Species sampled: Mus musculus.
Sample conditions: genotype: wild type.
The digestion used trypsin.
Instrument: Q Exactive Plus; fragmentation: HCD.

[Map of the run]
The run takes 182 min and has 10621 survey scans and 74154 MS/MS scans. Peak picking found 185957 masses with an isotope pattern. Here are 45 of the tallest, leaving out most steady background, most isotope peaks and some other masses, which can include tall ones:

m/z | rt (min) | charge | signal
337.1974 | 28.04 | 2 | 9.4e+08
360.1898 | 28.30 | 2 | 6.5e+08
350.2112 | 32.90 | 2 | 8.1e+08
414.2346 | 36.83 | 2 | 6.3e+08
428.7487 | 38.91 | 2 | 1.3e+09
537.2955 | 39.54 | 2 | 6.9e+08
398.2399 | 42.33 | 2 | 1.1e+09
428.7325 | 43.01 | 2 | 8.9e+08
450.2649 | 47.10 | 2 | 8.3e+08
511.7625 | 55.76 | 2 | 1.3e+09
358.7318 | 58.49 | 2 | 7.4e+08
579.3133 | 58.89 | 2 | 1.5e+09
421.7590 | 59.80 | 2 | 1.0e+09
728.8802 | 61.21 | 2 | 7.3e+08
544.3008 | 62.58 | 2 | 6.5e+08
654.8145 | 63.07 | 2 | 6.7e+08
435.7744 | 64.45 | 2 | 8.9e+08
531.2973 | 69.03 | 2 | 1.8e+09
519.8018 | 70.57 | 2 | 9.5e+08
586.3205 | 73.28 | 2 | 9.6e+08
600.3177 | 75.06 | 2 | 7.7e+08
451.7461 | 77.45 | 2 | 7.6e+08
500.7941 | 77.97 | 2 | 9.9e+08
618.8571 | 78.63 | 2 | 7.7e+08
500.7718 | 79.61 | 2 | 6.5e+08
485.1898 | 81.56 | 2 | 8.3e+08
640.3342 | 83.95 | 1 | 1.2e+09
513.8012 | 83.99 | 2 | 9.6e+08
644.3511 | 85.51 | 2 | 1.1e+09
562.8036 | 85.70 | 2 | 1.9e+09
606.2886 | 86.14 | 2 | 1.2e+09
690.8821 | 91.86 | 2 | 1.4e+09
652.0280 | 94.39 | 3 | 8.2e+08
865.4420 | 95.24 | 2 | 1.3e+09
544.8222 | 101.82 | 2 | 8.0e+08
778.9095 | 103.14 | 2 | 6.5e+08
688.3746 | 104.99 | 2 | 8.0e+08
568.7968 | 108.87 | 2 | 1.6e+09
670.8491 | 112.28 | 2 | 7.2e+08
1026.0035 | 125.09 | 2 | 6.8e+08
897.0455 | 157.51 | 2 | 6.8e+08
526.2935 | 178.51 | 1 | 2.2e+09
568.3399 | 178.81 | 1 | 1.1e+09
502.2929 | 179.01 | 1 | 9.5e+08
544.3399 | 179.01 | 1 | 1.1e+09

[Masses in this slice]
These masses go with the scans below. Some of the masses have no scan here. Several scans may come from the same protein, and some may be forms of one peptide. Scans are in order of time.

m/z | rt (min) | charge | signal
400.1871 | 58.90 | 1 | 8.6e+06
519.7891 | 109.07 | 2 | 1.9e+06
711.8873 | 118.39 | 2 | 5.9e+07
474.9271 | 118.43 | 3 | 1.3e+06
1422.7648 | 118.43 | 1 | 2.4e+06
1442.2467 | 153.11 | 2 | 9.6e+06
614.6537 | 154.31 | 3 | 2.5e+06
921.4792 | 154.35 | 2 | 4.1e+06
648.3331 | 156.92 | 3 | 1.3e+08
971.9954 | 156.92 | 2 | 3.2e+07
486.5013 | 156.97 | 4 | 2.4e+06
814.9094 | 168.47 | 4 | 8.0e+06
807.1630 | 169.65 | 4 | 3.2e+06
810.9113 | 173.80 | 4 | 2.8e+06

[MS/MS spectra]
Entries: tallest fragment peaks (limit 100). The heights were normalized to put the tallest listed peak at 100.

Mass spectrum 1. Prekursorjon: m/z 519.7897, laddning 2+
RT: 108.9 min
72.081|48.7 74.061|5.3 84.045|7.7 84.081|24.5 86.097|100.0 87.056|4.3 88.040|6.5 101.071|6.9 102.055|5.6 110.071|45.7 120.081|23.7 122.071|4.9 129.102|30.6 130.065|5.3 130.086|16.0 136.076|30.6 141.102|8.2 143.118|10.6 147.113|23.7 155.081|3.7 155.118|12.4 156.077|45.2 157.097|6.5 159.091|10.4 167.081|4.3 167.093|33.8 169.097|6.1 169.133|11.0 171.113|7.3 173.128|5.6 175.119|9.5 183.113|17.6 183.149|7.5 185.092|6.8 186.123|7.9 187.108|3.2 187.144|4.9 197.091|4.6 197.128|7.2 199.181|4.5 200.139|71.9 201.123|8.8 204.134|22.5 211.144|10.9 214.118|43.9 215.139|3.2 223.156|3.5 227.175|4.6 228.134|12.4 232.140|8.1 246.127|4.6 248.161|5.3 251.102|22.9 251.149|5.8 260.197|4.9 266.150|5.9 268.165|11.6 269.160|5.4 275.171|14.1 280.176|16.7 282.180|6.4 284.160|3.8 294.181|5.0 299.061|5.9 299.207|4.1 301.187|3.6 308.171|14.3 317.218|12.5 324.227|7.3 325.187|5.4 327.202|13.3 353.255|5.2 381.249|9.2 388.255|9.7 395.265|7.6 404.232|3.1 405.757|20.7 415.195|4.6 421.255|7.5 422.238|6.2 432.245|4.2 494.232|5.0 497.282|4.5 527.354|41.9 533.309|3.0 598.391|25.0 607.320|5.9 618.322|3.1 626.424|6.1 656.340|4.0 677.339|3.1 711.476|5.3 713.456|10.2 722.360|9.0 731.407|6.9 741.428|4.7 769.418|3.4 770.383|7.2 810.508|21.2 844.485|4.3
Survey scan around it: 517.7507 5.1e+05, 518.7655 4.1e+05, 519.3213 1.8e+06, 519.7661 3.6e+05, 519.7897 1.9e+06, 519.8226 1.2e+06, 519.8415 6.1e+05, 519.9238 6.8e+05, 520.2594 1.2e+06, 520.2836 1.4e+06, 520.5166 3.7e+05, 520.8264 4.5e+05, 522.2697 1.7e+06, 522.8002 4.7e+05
Top hit: [+57.0215]-HLLWDLGK (45%); else H[+57.0215]LLWDLGK (30%)
These differ only in where the modification sits.
Peak assignments, assuming the first: imm. L/I (86.097), imm. H (110.071), a1 (167.093), y1-H2O (129.102), imm. K-NH3 (84.081), y1 (147.113), y2 (204.134), a2 (280.176), y1-NH3 (130.086), b2 (308.171), y3 (317.218), imm. W (159.091), b5 (722.360), y2-H2O (186.123), b3 (421.255), y6 (731.407), imm. D (88.040), internal LWD (415.195), y7 (844.485), y4 (432.245), y3-H2O (299.207), y2-NH3 (187.108), y5 (618.322)

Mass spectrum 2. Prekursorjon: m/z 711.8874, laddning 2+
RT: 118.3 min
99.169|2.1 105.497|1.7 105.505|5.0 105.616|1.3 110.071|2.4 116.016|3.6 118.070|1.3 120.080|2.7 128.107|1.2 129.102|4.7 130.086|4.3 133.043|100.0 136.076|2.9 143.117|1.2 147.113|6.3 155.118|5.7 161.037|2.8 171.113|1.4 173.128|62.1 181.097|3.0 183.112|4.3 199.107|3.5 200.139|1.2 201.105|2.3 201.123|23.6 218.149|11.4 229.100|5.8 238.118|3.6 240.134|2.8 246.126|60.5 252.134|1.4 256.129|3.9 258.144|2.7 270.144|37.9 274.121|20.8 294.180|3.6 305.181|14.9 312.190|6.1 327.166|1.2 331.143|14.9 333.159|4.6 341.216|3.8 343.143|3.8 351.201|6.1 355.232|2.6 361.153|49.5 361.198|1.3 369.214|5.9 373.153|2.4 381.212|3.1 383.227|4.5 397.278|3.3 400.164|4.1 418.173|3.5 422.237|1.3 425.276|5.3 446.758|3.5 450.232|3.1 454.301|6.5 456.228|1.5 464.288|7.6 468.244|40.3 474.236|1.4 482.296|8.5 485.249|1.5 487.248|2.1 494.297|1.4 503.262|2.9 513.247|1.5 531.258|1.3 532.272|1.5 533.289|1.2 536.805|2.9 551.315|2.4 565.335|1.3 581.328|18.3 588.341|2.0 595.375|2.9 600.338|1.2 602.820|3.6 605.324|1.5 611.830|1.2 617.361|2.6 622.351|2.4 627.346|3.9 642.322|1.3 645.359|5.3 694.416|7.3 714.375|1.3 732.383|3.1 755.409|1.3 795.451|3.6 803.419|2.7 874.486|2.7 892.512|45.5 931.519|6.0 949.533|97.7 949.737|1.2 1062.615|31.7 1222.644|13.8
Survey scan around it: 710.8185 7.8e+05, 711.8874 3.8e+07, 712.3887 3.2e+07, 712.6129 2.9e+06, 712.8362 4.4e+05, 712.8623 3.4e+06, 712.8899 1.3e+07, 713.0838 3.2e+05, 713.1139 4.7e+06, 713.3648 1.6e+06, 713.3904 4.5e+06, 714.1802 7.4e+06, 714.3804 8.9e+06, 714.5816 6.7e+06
Top hit: SLC[+57.0215]LGPTLIYSAK (99%)
Peak assignments: imm. C(cam) (133.043), y9 (949.533), a2 (173.128), internal LC[+57.0215]-CO (246.126), b3 (361.153), y8 (892.512), y4 (468.244), y10 (1062.615), b2 (201.123), internal LC[+57.0215] (274.121), y5 (581.328), y3 (305.181), internal C[+57.0215]LG (331.143), y11 (1222.644), y2 (218.149), y6 (694.416), y1 (147.113), internal PTL (312.190), y9-H2O (931.519), internal LGPT (369.214), internal PTLI (425.276), y1-H2O (129.102), a3 (333.159), y1-NH3 (130.086), b2-H2O (183.112), internal GPT (256.129), b3-H2O (343.143), internal GPT-H2O (238.118), internal PTL-H2O (294.180), y11-H2O++ (602.820), internal PT (199.107), y8++ (446.758), y4-H2O (450.232), internal PT-H2O (181.097), a5 (503.262), imm. Y (136.076), internal PTLIY (588.341), b5-H2O (513.247), b4-H2O (456.228), internal LG (171.113), b4 (474.236), b5 (531.258), y2-H2O (200.139), y11++ (611.830), internal LG-CO (143.117)

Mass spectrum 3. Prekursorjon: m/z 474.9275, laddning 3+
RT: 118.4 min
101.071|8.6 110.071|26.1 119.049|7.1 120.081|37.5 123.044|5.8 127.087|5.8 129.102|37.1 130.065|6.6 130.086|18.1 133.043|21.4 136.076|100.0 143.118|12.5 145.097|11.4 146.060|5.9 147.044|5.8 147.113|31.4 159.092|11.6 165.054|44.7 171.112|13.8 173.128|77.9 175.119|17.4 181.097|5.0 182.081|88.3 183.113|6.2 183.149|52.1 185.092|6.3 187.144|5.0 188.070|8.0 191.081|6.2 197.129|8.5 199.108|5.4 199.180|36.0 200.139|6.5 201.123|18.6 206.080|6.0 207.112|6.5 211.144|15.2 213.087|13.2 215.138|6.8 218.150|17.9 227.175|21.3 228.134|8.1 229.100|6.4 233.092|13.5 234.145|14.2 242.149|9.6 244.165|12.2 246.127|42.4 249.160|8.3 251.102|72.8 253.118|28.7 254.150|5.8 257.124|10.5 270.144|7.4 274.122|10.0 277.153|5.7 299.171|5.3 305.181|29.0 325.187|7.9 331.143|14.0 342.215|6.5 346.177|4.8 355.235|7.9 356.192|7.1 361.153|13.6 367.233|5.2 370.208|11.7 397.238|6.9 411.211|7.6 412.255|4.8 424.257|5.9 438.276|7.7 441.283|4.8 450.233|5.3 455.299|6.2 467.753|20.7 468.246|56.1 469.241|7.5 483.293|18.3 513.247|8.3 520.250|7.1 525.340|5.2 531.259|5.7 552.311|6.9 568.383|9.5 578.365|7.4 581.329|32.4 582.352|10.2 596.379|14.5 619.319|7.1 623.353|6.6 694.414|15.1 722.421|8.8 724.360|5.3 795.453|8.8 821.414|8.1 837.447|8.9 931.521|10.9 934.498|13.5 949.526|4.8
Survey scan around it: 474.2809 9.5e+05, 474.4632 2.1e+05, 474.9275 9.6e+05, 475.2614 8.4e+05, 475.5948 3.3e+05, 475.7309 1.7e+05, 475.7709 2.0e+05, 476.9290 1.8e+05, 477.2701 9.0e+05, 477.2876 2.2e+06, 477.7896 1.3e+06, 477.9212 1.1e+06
Same neutral mass as scan 2, in a different charge state and at about the same time. The peaks in common include that scan's b5, y1, y2, y3, y4, y5, y6 and y9.
Top hit: SLC[+57.0215]LGPTLIYSAK (99%)
Peak assignments: imm. Y (136.076), a2 (173.128), y4 (468.246), y1-H2O (129.102), y5 (581.329), y1 (147.113), y3 (305.181), imm. C(cam) (133.043), b2 (201.123), y1-NH3 (130.086), y2 (218.150), y6 (694.414), internal C[+57.0215]LG (331.143), b3 (361.153), y9-H2O (931.521), y7 (795.453), b5-H2O (513.247), y2-H2O (200.139), b2-H2O (183.113), b5 (531.259), y4-H2O (450.233), y9 (949.526)

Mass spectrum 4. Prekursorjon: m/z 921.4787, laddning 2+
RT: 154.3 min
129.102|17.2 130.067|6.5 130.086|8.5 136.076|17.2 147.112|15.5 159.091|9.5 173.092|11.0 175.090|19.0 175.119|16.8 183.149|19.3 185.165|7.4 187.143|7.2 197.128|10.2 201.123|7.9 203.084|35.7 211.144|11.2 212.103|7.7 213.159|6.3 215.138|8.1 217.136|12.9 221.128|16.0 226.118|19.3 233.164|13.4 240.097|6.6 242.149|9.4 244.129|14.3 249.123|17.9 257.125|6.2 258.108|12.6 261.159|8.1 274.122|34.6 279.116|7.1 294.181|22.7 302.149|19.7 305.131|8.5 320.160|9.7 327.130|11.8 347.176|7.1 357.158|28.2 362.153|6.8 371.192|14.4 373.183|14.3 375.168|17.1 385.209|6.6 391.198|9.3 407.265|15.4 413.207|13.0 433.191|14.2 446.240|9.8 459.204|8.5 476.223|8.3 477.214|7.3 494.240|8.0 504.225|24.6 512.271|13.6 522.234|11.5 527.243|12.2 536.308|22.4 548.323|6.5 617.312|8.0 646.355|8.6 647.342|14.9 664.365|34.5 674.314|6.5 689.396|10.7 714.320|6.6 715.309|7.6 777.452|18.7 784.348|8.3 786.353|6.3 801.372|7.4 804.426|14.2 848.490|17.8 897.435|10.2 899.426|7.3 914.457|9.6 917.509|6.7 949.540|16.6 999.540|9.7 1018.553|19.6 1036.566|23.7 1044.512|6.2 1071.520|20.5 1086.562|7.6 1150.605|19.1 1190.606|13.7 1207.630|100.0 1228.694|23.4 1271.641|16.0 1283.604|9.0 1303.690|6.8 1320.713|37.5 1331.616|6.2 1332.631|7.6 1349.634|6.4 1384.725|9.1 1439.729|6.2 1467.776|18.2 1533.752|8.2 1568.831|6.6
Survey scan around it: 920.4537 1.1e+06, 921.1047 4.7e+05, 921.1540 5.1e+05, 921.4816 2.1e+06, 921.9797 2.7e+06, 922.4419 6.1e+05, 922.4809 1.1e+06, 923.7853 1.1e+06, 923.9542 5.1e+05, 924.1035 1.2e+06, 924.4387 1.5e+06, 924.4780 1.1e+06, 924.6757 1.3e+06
Top hit: MAATFIGNSTAIQELFK (99%)
Peak assignments: y11 (1207.630), y12 (1320.713), b2 (203.084), b3 (274.122), y5 (664.365), b4-H2O (357.158), b5-H2O (504.225), y9 (1036.566), y2 (294.181), y4 (536.308), internal ATF-H2O (302.149), y9-H2O (1018.553), internal AAT-H2O (226.118), y10 (1150.605), a2 (175.090), y6 (777.452), y13 (1467.776), internal TF (249.123), y7 (848.490), y1-H2O (129.102), b4 (375.168), y8 (949.540), internal TF-CO (221.128), y1 (147.112), y3 (407.265), y5-NH3 (647.342), internal IQE (371.192), internal AAT (244.129), y11-NH3 (1190.606), internal FI-CO (233.164), internal QE (258.108), b5 (522.234), internal AT (173.092), internal ATF (320.160), internal IQ (242.149), internal AATF (391.198), y5-H2O (646.355), y1-NH3 (130.086), internal FI (261.159), a5 (494.240), b6-H2O (617.312), a4 (347.176), y12-NH3 (1303.690), internal QE-H2O (240.097), y14 (1568.831)

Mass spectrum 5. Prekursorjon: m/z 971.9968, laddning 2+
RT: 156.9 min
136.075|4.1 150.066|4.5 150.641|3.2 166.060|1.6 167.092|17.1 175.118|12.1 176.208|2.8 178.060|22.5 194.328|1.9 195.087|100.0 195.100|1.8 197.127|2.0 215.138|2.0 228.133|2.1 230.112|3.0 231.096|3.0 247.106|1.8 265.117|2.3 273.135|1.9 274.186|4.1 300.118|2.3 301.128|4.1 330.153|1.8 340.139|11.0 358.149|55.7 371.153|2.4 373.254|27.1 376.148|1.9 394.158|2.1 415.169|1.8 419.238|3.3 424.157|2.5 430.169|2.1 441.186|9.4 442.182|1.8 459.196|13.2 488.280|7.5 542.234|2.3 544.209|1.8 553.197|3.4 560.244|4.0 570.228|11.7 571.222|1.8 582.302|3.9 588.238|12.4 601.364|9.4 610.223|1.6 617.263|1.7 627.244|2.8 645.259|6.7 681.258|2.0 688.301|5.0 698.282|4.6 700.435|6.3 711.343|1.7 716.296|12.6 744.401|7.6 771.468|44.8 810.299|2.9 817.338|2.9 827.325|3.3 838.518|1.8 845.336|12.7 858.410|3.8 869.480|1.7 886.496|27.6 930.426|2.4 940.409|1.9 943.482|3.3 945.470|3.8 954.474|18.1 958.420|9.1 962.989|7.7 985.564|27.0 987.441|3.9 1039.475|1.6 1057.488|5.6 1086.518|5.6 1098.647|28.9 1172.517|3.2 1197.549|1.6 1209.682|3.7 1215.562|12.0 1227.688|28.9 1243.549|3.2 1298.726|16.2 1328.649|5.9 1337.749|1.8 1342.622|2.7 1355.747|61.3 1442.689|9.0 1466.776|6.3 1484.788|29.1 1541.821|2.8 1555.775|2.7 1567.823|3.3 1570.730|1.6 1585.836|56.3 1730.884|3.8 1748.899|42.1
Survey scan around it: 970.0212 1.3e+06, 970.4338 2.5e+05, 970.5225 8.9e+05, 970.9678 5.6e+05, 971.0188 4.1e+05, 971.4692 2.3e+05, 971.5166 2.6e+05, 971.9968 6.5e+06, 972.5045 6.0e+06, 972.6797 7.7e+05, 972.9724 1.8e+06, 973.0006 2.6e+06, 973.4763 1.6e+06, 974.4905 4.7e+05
Top hit: GHYTEGAELVDAVLDVVR (99%)
Peak assignments: b2 (195.087), y13 (1355.747), y15 (1585.836), b3 (358.149), y7 (771.468), y16 (1748.899), y14 (1484.788), y10 (1098.647), y11 (1227.688), y8 (886.496), y3 (373.254), y9 (985.564), a2 (167.092), y12 (1298.726), b4 (459.196), b8 (845.336), b7 (716.296), b5 (588.238), y1 (175.118), b5-H2O (570.228), b3-H2O (340.139), b4-H2O (441.186), y5 (601.364), b9 (958.420), precursor-H2O++ (962.989), y4 (488.280), b6 (645.259), y6 (700.435), y14-H2O (1466.776), b10 (1057.488), a7 (688.301), b7-H2O (698.282), internal HY (301.128), imm. Y (136.075), y2 (274.186), a5 (560.244), y16-H2O (1730.884), y11-H2O (1209.682), y17++ (943.482), y15-H2O (1567.823), b8-H2O (827.325), b11 (1172.517), b12 (1243.549), a8 (817.338), b6-H2O (627.244), b13 (1342.622), a9 (930.426), internal YT (265.117), internal YTE (394.158), b9-H2O (940.409), internal YTE-H2O (376.148), internal HY-CO (273.135), internal YT-H2O (247.106), a3 (330.153), a6 (617.263), b10-H2O (1039.475), b15 (1570.730)
Looks chimeric with: TESALNIEVEFEYPFR, 2+, precursor 972.48. Ions: b2 (231.096), y3 (419.238), y4 (582.302), y5 (711.343), b8 (858.410), y8 (1086.518), y9 (1215.562), y10 (1328.649), y11 (1442.689), y12 (1555.775)

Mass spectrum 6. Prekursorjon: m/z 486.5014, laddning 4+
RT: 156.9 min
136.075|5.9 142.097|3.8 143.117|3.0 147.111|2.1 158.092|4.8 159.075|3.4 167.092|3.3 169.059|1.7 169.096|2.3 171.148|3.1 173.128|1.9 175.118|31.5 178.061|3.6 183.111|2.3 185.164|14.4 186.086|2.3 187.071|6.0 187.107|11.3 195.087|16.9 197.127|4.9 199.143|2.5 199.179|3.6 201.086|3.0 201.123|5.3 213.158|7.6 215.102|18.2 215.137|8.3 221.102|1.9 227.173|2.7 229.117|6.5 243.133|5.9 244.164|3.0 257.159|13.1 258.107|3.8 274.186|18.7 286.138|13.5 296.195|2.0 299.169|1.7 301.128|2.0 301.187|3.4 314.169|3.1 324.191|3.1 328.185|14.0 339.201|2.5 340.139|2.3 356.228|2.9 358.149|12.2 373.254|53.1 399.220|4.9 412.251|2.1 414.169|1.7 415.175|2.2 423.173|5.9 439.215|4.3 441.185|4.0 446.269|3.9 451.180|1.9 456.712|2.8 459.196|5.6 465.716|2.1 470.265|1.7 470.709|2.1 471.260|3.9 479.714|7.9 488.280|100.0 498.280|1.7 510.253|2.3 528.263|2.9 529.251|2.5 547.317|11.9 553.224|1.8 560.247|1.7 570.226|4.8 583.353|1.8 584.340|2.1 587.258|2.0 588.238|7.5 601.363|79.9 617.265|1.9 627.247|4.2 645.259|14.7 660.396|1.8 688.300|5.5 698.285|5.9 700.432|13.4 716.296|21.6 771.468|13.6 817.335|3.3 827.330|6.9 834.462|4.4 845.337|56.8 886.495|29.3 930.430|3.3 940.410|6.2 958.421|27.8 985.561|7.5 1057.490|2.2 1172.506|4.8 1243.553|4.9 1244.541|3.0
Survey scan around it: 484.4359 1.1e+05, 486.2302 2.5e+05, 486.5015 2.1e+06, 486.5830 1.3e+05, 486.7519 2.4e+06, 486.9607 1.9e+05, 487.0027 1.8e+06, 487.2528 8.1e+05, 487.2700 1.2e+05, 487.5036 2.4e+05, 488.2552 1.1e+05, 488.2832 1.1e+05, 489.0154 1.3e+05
The same neutral mass as scan 5, in a different charge state and at about the same time. The peaks in common include scan 5's y2, y3, y4, y5, y6, y7, y8 and y9.
Top hit: GHYTEGAELVDAVLDVVR (99%)
Peak assignments: y4 (488.280), y5 (601.363), b8 (845.337), y3 (373.254), y1 (175.118), y8 (886.495), b9 (958.421), b7 (716.296), y2 (274.186), internal VD (215.102), b2 (195.087), b6 (645.259), internal LV-CO (185.164), internal LVD (328.185), y7 (771.468), internal VDA (286.138), y6 (700.432), y2-NH3 (257.159), b3 (358.149), internal VD-CO (187.107), internal EL-CO (215.137), b9++ (479.714), internal LV (213.158), b5 (588.238), y9 (985.561), b8-H2O (827.330), internal LD (229.117), b9-H2O (940.410), internal EG (187.071), imm. Y (136.075), b7-H2O (698.285), b8++ (423.173), internal EL (243.133), b4 (459.196), a7 (688.300), internal LD-CO (201.123), internal LVDA (399.220), b12 (1243.553), b5-H2O (570.226), y1-NH3 (158.092), b11 (1172.506), b6-H2O (627.247), b4-H2O (441.185), internal EGA (258.107), internal EG-CO (159.075), y5++ (301.187), a9 (930.430), a2 (167.092), internal AEL (314.169), internal VV-CO (171.148), internal AE (201.086), y3-NH3 (356.228), internal VV (199.143), b10++ (529.251), b3-H2O (340.139), b10 (1057.490), y5-NH3 (584.340), b9-H2O++ (470.709), internal HY (301.128), a6 (617.265), internal YTEG (451.180), y5-H2O (583.353), y4-H2O (470.265), a5 (560.247), b8-H2O++ (414.169), internal EG-H2O (169.059)

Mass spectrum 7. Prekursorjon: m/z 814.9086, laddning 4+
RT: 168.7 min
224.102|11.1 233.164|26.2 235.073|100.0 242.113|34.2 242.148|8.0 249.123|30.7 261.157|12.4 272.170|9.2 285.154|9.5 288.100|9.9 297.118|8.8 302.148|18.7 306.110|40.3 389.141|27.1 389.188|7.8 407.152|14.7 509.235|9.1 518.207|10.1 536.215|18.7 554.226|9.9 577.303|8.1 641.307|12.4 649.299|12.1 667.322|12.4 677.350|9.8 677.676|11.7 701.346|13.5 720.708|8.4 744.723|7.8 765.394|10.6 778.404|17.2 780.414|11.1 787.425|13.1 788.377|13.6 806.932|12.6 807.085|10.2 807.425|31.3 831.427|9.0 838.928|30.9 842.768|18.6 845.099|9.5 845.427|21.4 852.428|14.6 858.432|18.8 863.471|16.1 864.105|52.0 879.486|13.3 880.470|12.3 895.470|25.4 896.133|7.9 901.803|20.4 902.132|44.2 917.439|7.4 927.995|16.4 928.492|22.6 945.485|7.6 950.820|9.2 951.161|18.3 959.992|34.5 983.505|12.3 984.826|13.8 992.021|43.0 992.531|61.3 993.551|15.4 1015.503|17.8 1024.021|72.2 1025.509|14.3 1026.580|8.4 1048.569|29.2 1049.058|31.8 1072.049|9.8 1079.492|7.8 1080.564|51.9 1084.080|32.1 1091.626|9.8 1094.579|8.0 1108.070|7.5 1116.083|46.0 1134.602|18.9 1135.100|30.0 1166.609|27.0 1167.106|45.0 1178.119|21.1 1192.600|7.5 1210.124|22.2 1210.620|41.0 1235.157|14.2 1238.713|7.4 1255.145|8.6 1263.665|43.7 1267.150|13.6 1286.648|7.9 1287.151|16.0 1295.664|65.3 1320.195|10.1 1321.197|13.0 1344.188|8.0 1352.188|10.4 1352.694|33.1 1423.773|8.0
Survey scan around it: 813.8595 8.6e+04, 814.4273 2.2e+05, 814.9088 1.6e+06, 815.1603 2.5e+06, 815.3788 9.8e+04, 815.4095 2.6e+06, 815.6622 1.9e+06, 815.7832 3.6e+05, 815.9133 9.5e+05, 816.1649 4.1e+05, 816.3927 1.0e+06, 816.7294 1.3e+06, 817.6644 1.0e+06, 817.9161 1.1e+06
Top hit: M[+31.9898]AATFIGNSTAIQELFKRISEQFTAM[+15.9949]FR (65%); else MSSTFIGNSTAIQELFKRISEQFTAM[+15.9949]FR (25%)
More than one peptide fits the precursor and some of the fragments.
Peak assignments, assuming the first: b2 (235.073), y16++ (1024.021), y22++ (1295.664), y22+++ (864.105), y17++ (1080.564), y18++ (1116.083), y19++ isotope (1167.106), y23+++ isotope (902.132), y16-CH4SO++ (992.021), y20++ isotope (1210.620), b3 (306.110), y15++ (959.992), y18-CH4SO++ (1084.080), y13++ (838.928), internal TF (249.123), y19-CH4SO++ isotope (1135.100), y17-CH4SO++ (1048.569), b4-H2O (389.141), y19++ (1166.609), internal FI-CO (233.164), y14++ (895.470), y15-CH4SO++ isotope (928.492), y20++ (1210.124), y21+++ isotope (845.427), y20-CH4SO++ (1178.119), y23+++ (901.803), y19-CH4SO++ (1134.602), b5-H2O (536.215), y24+++ isotope (951.161), y16-NH3++ (1015.503), y15-CH4SO++ (927.995), y14-CH4SO++ (863.471), y22-NH3++ (1287.151), b4 (407.152), y7-CH4SO (852.428), y21++ (1267.150), y6 (788.377), y11++ (701.346), y13-CH4SO++ (806.932), b6 (667.322), y5 (641.307), internal FI (261.157), b6-H2O (649.299), y12++ (765.394), y23++ (1352.188), y20+++ (807.085), y23-CH4SO++ (1320.195), b3-H2O (288.100), b5 (554.226), y17-NH3++ (1072.049), internal IGN (285.154), y21+++ (845.099), y24+++ (950.820), y17+++ (720.708), internal IQ (242.148), y22-H2O++ (1286.648), b11-H2O (1079.492)

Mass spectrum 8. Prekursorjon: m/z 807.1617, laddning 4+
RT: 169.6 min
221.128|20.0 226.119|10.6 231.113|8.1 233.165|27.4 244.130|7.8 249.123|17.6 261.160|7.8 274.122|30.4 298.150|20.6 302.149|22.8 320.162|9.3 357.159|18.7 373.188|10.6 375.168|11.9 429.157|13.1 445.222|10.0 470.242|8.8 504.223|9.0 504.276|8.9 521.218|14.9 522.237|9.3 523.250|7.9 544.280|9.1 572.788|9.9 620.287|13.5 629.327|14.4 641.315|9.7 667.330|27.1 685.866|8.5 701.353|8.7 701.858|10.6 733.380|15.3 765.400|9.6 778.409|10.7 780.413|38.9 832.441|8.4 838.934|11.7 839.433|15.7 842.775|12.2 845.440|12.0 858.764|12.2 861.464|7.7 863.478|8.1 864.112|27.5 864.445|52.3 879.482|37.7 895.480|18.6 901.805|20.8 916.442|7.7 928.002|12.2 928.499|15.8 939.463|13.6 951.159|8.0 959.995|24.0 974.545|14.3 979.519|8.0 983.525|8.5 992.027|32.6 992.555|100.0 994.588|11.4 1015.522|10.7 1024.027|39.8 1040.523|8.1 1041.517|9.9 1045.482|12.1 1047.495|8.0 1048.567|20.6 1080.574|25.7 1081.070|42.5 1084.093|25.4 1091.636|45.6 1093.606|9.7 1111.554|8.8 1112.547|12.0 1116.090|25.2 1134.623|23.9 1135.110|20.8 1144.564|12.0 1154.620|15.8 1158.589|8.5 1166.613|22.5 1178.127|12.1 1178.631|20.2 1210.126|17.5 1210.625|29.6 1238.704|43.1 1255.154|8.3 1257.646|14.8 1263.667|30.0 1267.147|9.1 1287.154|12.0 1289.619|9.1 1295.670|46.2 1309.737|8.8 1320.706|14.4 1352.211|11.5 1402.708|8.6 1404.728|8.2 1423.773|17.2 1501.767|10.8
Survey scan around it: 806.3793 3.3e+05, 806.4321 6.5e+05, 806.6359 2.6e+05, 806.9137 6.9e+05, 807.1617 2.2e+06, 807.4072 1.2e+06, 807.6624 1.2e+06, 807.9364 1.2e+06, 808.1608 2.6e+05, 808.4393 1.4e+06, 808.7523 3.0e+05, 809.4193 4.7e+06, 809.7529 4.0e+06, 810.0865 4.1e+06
Top hit: MAATFIGNSTAIQELFKRISEQFTAM[+15.9949]FR picked at isotope +1 (99%)
Peak assignments: y22+++ isotope (864.445), y22++ (1295.670), y17++ isotope (1081.070), y16++ (1024.027), y16-CH4SO++ (992.027), b3 (274.122), y22-CH4SO++ (1263.667), b22-NH3++ (1210.625), y22+++ (864.112), y17++ (1080.574), y18-CH4SO++ (1084.093), y18++ (1116.090), y15++ (959.995), internal ATF-H2O (302.149), y19++ (1166.613), y23+++ (901.805), y17-CH4SO++ (1048.567), y20-CH4SO++ isotope (1178.631), b4-H2O (357.159), y14++ (895.480), y20++ (1210.126), y15-CH4SO++ isotope (928.499), y13++ isotope (839.433), y15-CH4SO++ (928.002), y8 (1045.482), y20-CH4SO++ (1178.127), y22-NH3++ (1287.154), b4 (375.168), y13++ (838.934), y23++ (1352.211), y16-NH3++ (1015.522), y11++ isotope (701.858), internal AAT-H2O (226.119), y5 (641.315), y12++ (765.400), b5 (522.237), internal ATF (320.162), b13-NH3 (1289.619), y21++ (1267.147), b5-H2O (504.223), y11++ (701.353), y14-CH4SO++ (863.478), b11-H2O (1047.495), y8++ (523.250), internal AAT (244.130), y7 (916.442)

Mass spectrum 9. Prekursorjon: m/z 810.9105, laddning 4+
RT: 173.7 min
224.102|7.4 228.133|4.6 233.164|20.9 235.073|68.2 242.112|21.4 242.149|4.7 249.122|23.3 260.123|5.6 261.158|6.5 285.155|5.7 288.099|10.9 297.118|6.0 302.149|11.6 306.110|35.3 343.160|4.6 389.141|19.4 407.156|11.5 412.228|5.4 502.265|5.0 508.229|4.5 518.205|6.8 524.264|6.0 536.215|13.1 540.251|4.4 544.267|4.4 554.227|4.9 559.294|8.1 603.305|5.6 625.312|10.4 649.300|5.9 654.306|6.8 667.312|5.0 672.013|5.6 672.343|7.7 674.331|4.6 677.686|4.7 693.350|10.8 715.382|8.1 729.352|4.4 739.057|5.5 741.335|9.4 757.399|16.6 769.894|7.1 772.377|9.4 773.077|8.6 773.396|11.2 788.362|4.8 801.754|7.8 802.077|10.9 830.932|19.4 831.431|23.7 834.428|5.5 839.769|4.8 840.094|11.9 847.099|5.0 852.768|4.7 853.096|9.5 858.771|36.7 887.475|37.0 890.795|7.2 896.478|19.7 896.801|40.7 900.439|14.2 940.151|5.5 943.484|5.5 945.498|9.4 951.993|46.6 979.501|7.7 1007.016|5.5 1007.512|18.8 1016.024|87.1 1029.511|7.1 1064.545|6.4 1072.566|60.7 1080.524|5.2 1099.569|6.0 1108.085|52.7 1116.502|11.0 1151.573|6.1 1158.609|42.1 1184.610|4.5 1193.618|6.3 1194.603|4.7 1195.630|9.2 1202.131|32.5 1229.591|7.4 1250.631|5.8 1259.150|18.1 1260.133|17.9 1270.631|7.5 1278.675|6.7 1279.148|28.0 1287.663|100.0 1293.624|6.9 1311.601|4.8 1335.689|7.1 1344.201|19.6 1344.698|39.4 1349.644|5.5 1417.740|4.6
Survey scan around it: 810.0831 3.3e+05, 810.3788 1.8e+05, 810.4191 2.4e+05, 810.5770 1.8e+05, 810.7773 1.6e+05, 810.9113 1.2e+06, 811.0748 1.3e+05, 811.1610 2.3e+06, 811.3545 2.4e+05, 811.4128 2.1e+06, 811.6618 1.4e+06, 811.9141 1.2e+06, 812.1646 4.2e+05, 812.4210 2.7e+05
Top hit: M[+15.9949]SATFIGNSTAIQELFKRISEQFTAMFR (75%); else M[+31.9898]AATFIGNSTAIQELFKRISEQFTAMFR (10%); else MSSTFIGNSTAIQELFKRISEQFTAMFR (5%)
More than one peptide fits the precursor and some of the fragments.
Peak assignments, assuming the first: y22++ (1287.663), y16++ (1016.024), b2 (235.073), y17++ (1072.566), y18++ (1108.085), y15++ (951.993), y19++ (1158.609), y23++ isotope (1344.698), y14++ (887.475), y22+++ (858.771), b3 (306.110), y20++ (1202.131), y22-NH3++ (1279.148), y13++ isotope (831.431), internal TF (249.122), b3-CH4SO (242.112), internal FI-CO (233.164), y23+++ (896.478), y23++ (1344.201), y13++ (830.932), y16-NH3++ (1007.512), y21++ (1259.150), y12++ (757.399), y7 (900.439), b5-H2O (536.215), b4 (407.156), y9 (1116.502), b3-H2O (288.099), y11++ (693.350), y5 (625.312), y6 (772.377), y24+++ (945.498), y17+++ (715.382), y20+++ (801.754), y10 (1229.591), y23-NH3++ (1335.689), internal FI (261.158), y20-NH3++ (1193.618), y18-NH3++ (1099.569), y4 (524.264), b6-H2O (649.300), y21-NH3++ (1250.631), internal IGN (285.155), internal SAT (260.123), y15-NH3++ (943.484), y16-H2O++ (1007.016), y18+++ (739.057), b6 (667.312), b5 (554.227), y21+++ (839.769), internal IQ (242.149), y16+++ (677.686), y24++ (1417.740), b4-CH4SO (343.160)

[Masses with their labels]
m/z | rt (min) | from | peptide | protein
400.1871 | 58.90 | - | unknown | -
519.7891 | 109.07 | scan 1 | [+57.0215]-HLLWDLGK (only a guess) | Sdhc, if the peptide is right
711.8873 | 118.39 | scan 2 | SLC[+57.0215]LGPTLIYSAK | Sdhc
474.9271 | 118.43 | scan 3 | SLC[+57.0215]LGPTLIYSAK | Sdhc
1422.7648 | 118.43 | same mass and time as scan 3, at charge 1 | SLC[+57.0215]LGPTLIYSAK | Sdhc
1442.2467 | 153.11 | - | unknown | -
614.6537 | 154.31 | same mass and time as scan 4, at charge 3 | MAATFIGNSTAIQELFK | Tubb4a
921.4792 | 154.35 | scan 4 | MAATFIGNSTAIQELFK | Tubb4a
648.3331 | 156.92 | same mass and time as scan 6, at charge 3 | GHYTEGAELVDAVLDVVR | Tubb4a
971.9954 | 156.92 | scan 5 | GHYTEGAELVDAVLDVVR | Tubb4a
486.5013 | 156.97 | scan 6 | GHYTEGAELVDAVLDVVR | Tubb4a
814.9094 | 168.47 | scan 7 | M[+31.9898]AATFIGNSTAIQELFKRISEQFTAM[+15.9949]FR (uncertain) | Tubb4a, if the peptide is right
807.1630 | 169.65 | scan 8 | MAATFIGNSTAIQELFKRISEQFTAM[+15.9949]FR picked at isotope +1 | Tubb4a
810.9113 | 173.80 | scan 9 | M[+15.9949]SATFIGNSTAIQELFKRISEQFTAMFR (uncertain) | Tubb4b (or a close relative), if the peptide is right

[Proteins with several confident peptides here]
- Scans 4, 5, 6 and 8: 3 peptides of Tubulin beta-4A chain (Tubb4a, Q9D6F9). These scans cover residues 104-121 and 363-390 of its 444 residues. Scan 7 may belong here too.